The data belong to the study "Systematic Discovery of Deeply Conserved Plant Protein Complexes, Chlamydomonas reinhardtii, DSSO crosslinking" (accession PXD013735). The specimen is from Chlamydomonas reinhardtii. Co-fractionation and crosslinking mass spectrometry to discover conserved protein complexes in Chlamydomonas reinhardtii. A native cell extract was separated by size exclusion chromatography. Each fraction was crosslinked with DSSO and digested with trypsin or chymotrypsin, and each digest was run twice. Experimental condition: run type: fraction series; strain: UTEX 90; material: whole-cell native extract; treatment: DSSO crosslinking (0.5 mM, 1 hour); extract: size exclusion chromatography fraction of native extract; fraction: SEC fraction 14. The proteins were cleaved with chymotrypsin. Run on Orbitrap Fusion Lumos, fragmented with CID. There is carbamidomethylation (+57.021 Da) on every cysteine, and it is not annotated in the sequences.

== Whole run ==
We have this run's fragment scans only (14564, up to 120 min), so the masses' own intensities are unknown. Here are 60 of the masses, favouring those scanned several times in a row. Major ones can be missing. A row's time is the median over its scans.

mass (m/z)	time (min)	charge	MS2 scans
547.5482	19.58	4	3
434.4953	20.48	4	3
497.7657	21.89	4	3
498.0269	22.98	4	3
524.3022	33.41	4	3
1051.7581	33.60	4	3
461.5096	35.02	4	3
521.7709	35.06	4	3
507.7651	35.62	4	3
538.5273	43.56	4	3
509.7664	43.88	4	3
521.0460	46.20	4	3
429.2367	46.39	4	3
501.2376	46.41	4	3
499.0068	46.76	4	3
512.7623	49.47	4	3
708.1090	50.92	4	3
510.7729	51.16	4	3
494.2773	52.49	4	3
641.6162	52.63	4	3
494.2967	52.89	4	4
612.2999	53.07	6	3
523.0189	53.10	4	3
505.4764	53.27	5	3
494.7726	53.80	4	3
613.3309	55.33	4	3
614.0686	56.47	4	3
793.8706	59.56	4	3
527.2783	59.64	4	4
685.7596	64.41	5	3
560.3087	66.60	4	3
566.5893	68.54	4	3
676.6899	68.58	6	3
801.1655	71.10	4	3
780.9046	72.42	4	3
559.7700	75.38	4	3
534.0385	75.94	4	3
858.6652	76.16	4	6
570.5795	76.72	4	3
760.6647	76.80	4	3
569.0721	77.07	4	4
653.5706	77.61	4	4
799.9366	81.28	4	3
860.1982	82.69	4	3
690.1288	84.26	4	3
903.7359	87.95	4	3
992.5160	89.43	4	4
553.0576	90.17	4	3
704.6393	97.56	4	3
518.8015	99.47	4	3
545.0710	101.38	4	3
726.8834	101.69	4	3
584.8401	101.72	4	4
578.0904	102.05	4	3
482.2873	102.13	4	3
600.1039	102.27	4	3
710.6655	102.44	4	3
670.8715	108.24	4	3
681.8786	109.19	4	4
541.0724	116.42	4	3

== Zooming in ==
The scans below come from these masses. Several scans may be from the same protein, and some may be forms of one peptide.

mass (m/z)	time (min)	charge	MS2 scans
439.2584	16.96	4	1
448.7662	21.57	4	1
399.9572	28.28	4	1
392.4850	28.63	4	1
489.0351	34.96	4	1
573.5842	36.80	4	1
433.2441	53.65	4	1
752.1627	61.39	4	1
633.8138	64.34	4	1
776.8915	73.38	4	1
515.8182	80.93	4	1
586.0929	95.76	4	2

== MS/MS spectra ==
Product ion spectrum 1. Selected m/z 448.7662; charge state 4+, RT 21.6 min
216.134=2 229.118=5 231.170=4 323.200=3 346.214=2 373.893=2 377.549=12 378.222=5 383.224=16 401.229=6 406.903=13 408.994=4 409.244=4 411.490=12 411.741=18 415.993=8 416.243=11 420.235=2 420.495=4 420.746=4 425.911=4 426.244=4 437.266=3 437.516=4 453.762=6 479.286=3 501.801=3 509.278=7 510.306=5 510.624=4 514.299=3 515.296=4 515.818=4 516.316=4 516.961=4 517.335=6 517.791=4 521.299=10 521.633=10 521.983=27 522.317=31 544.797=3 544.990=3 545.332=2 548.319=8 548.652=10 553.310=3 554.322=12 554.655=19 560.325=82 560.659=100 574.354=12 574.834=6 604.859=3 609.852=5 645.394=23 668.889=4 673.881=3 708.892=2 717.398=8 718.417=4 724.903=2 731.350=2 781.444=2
Assignments: 231.170 -> y2 +VL, 517.335 -> y5 +ASK, 574.354 -> y6 +G, 645.394 -> y7 +A, 323.200 -> y7++, 604.859 -> y12++, 668.889 -> y14++ +GA, 718.417 -> y15++ +V, 479.286 -> y15+++, 521.983 -> y16+++ +K, 560.325 -> y17+++ +D, 420.495 -> y17++++, 229.118 -> b2 +ID, 453.762 -> b9++, 510.306 -> b10++ +I, 383.224 -> b11+++ +Q, 609.852 -> b12++ +A, 406.903 -> b12+++, 425.911 -> b13+++ +G, 673.881 -> b14++ +A, 717.398 -> b15++ +S, 781.444 -> b16++ +K, 521.299 -> b16+++, 554.322 -> b17+++ +V, 378.222 -> y8-H2O++, 216.134 -> internal-SK, 420.746 -> y17++++ iso1, 426.244 -> b13+++ iso1, 521.633 -> b16+++ iso1, 522.317 -> y16+++ iso1, 554.655 -> b17+++ iso1, 560.659 -> y17+++ iso1
Assignment: IDKVGAGKHIQAGASKVL
Match confidence: high
From: Glyceraldehyde-3-phosphate dehydrogenase A, chloroplastic (GAPA, P50362)

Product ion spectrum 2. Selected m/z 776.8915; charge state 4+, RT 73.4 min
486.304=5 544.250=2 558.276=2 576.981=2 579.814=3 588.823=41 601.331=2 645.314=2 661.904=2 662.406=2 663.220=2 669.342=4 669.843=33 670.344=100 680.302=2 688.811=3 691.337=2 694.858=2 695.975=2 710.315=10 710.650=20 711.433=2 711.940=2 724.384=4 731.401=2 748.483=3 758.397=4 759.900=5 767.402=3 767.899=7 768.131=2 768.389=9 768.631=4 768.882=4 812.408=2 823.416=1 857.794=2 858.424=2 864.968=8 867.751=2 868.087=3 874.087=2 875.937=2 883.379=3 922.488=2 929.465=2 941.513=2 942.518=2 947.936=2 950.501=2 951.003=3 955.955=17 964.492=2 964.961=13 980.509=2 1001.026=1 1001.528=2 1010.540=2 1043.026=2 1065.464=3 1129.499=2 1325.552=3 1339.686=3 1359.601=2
Assignments: 486.304 -> y4, 601.331 -> y5 +D, 942.518 -> y8 +ELV, 588.823 -> y10++ +PH, 724.384 -> y13++ +GVD, 759.900 -> y14++ +A, 864.968 -> y16++ +PI, 576.981 -> y16+++, 950.501 -> y18++ +GN, 1001.026 -> y19++ +T, 688.811 -> b13++, 964.961 -> b19++, 579.814 -> y10-H2O++, 544.250 -> b10-NH3++, 1359.601 -> b13-NH3, 680.302 -> b13-NH3++, 955.955 -> b19-H2O++, 691.337 -> internal-PHELVD, 951.003 -> y18++ iso1, 1001.528 -> y19++ iso1
Assignment: QSGM(+15.99)DSVRNLTGNPIAGVDPHELVDTRPL
Match confidence: fairly high
From: Ferredoxin--nitrite reductase, chloroplastic (CHLRE_09g410750v5, A8J4P1)

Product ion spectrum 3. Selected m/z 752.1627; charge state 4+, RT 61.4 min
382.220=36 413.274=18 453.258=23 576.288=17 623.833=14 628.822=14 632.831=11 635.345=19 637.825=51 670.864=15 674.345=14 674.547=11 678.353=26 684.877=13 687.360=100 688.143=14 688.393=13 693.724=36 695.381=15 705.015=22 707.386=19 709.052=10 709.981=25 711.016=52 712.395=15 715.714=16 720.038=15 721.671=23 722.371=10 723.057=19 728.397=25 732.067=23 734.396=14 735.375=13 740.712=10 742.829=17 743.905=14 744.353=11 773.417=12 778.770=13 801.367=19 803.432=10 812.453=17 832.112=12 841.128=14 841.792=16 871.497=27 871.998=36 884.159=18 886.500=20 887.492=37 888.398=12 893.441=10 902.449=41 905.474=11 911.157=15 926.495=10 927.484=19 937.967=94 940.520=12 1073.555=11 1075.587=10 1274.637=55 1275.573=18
Assignments: 674.345 -> y6, 773.417 -> y7 +V, 886.500 -> y8 +I, 871.497 -> y16++, 693.724 -> y19+++ +SHI, 732.067 -> y20+++ +D, 803.432 -> y22+++ +VD, 841.128 -> y23+++ +I, 812.453 -> b8, 927.484 -> b9 +D, 576.288 -> b11++ +SH, 632.831 -> b12++ +I, 707.386 -> b20+++, 926.495 -> b26+++, 871.998 -> y16++ iso1
Assignment: AADVKIVDDSHISVDGKQIKIVSSRDPL
Match confidence: fairly high
From: Glyceraldehyde-3-phosphate dehydrogenase A, chloroplastic (GAPA, P50362)

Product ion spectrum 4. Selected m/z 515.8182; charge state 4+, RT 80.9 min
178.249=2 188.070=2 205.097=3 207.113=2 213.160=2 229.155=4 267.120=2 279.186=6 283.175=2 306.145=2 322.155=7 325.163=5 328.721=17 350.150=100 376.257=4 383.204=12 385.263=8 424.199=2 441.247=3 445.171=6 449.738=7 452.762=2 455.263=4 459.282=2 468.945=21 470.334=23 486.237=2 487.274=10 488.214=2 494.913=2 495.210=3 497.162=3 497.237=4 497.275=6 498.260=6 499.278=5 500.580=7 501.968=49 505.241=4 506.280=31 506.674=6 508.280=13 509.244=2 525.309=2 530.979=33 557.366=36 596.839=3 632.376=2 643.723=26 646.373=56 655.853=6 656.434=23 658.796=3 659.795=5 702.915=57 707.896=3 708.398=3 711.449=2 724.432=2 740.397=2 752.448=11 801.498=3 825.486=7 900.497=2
Assignments: 470.334 -> y4, 557.366 -> y5 +S, 279.186 -> y5++, 656.434 -> y6 +V, 328.721 -> y6++, 385.263 -> y7++ +I, 596.839 -> b12++, 646.373 -> b13++ +V, 702.915 -> b14++ +I, 468.945 -> b14+++, 752.448 -> b15++ +V, 501.968 -> b15+++, 530.979 -> b16+++ +S, 643.723 -> b19+++ +PKL, 376.257 -> y7-H2O++, 213.160 -> internal-VI
Assignment: TAGKSIIHVIDGVIVSPKLL
Match confidence: fairly high
From: FAS1 domain-containing protein (CHLRE_06g278170v5, A0A2K3DP33)

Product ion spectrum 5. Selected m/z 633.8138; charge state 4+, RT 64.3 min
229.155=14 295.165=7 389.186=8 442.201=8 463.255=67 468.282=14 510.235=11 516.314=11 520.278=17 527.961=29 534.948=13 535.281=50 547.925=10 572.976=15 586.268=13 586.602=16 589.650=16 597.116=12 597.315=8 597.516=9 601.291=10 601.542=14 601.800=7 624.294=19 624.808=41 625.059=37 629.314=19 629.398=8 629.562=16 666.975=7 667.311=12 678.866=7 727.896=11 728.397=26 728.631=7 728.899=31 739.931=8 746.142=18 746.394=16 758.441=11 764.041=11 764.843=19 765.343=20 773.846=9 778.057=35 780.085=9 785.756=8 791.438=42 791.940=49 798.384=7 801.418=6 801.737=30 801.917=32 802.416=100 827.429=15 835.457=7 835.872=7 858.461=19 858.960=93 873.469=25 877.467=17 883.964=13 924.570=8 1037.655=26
Assignments: 516.314 -> y4, 629.398 -> y5 +L, 758.441 -> y6 +E, 873.469 -> y7 +D, 798.384 -> y13++, 764.041 -> y19+++, 801.737 -> y20+++ +L, 773.846 -> b13++, 764.843 -> b13-H2O++, 765.343 -> b13-NH3++, 629.314 -> precursor-H2O++++, 629.562 -> precursor-NH3++++
Assignment: ELSKLNDHDNQDHIDELVERL
Match confidence: fairly high
From: Uncharacterized protein (CHLRE_10g443350v5, A0A2K3DAN2)

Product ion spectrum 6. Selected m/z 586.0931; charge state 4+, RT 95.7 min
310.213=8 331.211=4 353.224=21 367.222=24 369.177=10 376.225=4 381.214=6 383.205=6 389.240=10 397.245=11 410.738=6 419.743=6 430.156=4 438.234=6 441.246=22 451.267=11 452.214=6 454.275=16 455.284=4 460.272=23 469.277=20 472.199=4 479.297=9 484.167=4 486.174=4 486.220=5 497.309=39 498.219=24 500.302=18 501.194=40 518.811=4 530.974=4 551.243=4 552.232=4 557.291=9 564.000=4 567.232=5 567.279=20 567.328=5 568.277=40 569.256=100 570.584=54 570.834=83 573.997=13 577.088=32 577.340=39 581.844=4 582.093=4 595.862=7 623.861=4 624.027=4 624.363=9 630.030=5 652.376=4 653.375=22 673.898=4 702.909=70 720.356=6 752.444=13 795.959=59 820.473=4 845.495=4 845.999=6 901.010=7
Assignments: 595.862 -> y10++, 653.375 -> y11++ +D, 702.909 -> y12++ +V, 752.444 -> y13++ +V, 530.974 -> y14+++ +S, 564.000 -> y15+++ +V, 630.030 -> y17+++ +PT, 353.224 -> b3 +RVP, 454.275 -> b4 +T, 652.376 -> b6 +PT, 376.225 -> b7++ +V, 419.743 -> b8++ +S, 469.277 -> b9++ +V, 518.811 -> b10++ +V, 795.959 -> b15++, 845.495 -> b16++ +V, 367.222 -> b7-H2O++, 820.473 -> b8-H2O, 410.738 -> b8-H2O++, 460.272 -> b9-H2O++, 567.328 -> b11-H2O++, 623.861 -> b12-H2O++, 624.363 -> b12-NH3++, 673.898 -> b13-NH3++, 901.010 -> b17-H2O++, 581.844 -> precursor-NH3++++, 582.093 -> precursor-NH3++++ iso1, 845.999 -> b16++ iso1
Assignment: RVPTPTVSVVDLVVQVEKKTF
Match confidence: high
From: Glyceraldehyde-3-phosphate dehydrogenase A, chloroplastic (GAPA, P50362)

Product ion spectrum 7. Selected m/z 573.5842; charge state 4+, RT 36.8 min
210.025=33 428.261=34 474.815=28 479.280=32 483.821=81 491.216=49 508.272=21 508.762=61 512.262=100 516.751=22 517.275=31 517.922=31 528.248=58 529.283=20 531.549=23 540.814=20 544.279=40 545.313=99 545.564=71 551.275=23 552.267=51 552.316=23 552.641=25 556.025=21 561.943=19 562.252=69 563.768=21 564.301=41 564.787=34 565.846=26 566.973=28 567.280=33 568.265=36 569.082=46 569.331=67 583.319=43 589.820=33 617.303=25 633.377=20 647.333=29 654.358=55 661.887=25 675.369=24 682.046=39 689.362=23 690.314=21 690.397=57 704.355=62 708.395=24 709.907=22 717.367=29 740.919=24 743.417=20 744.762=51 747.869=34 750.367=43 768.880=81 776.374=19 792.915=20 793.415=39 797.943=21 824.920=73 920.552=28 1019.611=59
Assignments: 743.417 -> y8, 633.377 -> y13++, 661.887 -> y14++ +G, 690.397 -> y15++ +G, 740.919 -> y16++ +T, 797.943 -> y17++ +N, 479.280 -> b14+++, 709.907 -> b14-NH3++, 569.082 -> precursor-H2O++++, 569.331 -> precursor-NH3++++
Assignment: RRSIIANTGGPGVRLGGGARNVL
Match confidence: fairly high
From: Right handed beta helix domain-containing protein (CHLRE_09g401050v5, A0A2K3DCU8)

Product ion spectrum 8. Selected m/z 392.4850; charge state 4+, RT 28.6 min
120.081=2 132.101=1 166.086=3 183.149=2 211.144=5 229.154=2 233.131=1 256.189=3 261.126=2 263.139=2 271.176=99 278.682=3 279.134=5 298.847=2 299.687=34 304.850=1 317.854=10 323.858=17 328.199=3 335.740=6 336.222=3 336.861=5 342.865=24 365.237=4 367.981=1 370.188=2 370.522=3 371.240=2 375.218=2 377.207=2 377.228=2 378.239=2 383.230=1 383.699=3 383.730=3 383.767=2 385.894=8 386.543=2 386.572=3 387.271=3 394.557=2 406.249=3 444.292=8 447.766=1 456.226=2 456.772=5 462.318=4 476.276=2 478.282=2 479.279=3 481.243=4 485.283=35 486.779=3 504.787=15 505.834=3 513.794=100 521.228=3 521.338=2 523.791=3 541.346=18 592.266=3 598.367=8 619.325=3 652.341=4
Relative to scan 7, the neutral mass is about 724.40 Da lighter. The peaks in common include scan 7's b14+++. Moved by the same mass, divided by the ion's charge: scan 7's y13++ to 271.176 (y5++ here), y14++ to 299.687 (y6++ here), y15++ to 328.199 (y7++ here).
Assignments: 132.101 -> y1 +L, 387.271 -> y3 +VR, 444.292 -> y4 +G, 541.346 -> y5 +P, 271.176 -> y5++, 598.367 -> y6 +G, 299.687 -> y6++, 328.199 -> y7++ +G, 406.249 -> b7++, 456.772 -> b8++ +T, 304.850 -> b8+++, 485.283 -> b9++ +G, 323.858 -> b9+++, 513.794 -> b10++ +G, 342.865 -> b10+++, 375.218 -> b11+++ +P, 479.279 -> b14+++ +GVR, 447.766 -> b8-H2O++, 476.276 -> b9-H2O++, 504.787 -> b10-H2O++
Assignment: RRSIIANTGGPGVRL
Match confidence: high
From: Right handed beta helix domain-containing protein (CHLRE_09g401050v5, A0A2K3DCU8)

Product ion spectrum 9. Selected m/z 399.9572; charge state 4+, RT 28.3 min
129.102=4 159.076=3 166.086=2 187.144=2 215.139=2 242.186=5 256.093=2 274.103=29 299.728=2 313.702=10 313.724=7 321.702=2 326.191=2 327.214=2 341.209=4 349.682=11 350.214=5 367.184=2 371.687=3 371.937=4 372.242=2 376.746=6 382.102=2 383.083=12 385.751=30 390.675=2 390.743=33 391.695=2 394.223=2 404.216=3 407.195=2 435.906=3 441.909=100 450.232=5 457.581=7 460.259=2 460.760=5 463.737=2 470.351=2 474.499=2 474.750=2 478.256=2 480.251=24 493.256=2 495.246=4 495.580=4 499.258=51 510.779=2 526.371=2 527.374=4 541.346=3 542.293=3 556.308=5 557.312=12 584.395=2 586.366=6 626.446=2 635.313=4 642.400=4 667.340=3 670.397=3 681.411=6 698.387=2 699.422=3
Assignments: 349.682 -> y6++, 407.195 -> y7++ +D, 463.737 -> y8++ +L, 441.909 -> y11+++ +QRL, 480.251 -> y12+++ +D, 499.258 -> y13+++ +G, 159.076 -> b2 +TG, 274.103 -> b3 +D, 450.232 -> b8++, 256.093 -> b3-H2O, 667.340 -> b12-NH3++
Assignment: TGDQRLLDASHRDL
Match confidence: fairly high
From: Glyceraldehyde-3-phosphate dehydrogenase A, chloroplastic (GAPA, P50362)

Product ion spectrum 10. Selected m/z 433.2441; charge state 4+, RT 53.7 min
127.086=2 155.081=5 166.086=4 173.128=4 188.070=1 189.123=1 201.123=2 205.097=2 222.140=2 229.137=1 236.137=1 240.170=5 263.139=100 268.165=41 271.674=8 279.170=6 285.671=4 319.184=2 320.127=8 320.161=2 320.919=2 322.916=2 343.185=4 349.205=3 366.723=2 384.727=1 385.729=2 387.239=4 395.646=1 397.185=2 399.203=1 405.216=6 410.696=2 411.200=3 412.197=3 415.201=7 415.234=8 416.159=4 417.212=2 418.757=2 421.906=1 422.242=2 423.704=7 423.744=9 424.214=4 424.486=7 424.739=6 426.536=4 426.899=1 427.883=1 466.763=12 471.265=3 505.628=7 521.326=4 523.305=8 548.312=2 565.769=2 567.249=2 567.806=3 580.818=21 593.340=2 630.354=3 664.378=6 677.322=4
Assignments: 205.097 -> y1 +W, 366.723 -> y6++, 466.763 -> y8++ +AE, 523.305 -> y9++ +L, 349.205 -> y9+++, 580.818 -> y10++ +D, 630.354 -> y11++ +V, 505.628 -> y13+++ +RV, 548.312 -> y14+++ +Q, 471.265 -> b4, 236.137 -> b4++, 285.671 -> b5++ +V, 343.185 -> b6++ +D, 422.242 -> y7-H2O++
Assignment: SQRVVDLAEVTAKKW
Match confidence: high
From: Glyceraldehyde-3-phosphate dehydrogenase A, chloroplastic (GAPA, P50362)

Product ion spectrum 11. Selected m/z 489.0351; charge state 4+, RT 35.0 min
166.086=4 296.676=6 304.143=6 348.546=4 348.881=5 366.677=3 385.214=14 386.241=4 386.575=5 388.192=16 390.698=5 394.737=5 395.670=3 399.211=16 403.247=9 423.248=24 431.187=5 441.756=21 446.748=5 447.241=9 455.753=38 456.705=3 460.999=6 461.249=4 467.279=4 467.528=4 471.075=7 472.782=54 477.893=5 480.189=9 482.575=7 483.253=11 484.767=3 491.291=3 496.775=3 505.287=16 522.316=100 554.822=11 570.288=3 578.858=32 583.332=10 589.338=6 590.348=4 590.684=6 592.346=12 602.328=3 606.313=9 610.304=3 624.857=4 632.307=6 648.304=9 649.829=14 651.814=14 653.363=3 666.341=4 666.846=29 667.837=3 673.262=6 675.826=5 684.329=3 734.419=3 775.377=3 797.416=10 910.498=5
Assignments: 592.346 -> y5, 296.676 -> y5++, 394.737 -> y7++ +PV, 423.248 -> y8++ +G, 472.782 -> y9++ +V, 522.316 -> y10++ +V, 348.546 -> y10+++, 578.858 -> y11++ +L, 386.241 -> y11+++, 590.348 -> y16+++, 467.279 -> y17++++ +P, 570.288 -> b5, 684.329 -> b6 +N, 797.416 -> b7 +I, 399.211 -> b7++, 910.498 -> b8 +L, 455.753 -> b8++, 505.287 -> b9++ +V, 554.822 -> b10++ +V, 583.332 -> b11++ +G, 390.698 -> b7-NH3++, 446.748 -> b8-H2O++, 447.241 -> b8-NH3++, 496.775 -> b9-NH3++, 483.253 -> internal-PEQK, 348.881 -> y10+++ iso1, 386.575 -> y11+++ iso1, 467.528 -> y17++++ iso1, 590.684 -> y16+++ iso1
Assignment: SPEQKNILVVGPVPGKKY
Match confidence: high
From: Cytochrome f (petA, P23577)

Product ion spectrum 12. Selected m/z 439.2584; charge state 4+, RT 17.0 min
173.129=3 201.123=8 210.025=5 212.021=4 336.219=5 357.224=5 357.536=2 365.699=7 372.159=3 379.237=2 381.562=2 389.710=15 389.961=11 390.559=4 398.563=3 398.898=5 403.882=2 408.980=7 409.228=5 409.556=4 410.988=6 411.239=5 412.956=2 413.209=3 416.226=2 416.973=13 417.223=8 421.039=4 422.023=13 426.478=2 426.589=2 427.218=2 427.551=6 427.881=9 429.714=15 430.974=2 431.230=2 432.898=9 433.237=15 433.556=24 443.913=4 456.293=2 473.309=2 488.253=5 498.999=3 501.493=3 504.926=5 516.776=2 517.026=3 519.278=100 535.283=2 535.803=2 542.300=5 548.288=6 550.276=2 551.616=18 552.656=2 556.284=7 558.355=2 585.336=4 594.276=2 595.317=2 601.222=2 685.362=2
Assignments: none made
Assignment: no confident match

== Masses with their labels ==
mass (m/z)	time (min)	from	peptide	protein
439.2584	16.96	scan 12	unlabelled	-
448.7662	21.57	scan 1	IDKVGAGKHIQAGASKVL	GAPA
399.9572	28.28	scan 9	TGDQRLLDASHRDL	GAPA
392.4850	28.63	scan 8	RRSIIANTGGPGVRL	Right handed beta helix domain-containing protein (A0A2K3DCU8)
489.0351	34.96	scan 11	SPEQKNILVVGPVPGKKY	petA
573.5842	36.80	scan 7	RRSIIANTGGPGVRLGGGARNVL	Right handed beta helix domain-containing protein (A0A2K3DCU8)
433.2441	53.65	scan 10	SQRVVDLAEVTAKKW	GAPA
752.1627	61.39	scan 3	AADVKIVDDSHISVDGKQIKIVSSRDPL	GAPA
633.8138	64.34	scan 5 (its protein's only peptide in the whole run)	ELSKLNDHDNQDHIDELVERL	Uncharacterized protein (A0A2K3DAN2) (rests on one peptide)
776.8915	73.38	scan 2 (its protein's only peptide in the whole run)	QSGM(+15.99)DSVRNLTGNPIAGVDPHELVDTRPL	Ferredoxin--nitrite reductase, chloroplastic (A8J4P1) (rests on one peptide)
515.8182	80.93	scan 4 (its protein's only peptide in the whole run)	TAGKSIIHVIDGVIVSPKLL	FAS1 domain-containing protein (A0A2K3DP33) (rests on one peptide)
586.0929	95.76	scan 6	RVPTPTVSVVDLVVQVEKKTF	GAPA

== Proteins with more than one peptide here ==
- Scans 1, 3, 6, 9 and 10: 5 peptides of Glyceraldehyde-3-phosphate dehydrogenase A, chloroplastic (GAPA, P50362). These scans cover residues 92-119, 139-156, 220-233, 271-291 and 358-372 of its 374 residues.
- Scans 7 and 8: 2 peptides of Right handed beta helix domain-containing protein (CHLRE_09g401050v5, A0A2K3DCU8). These scans cover residues 1016-1038 of its 1849 residues.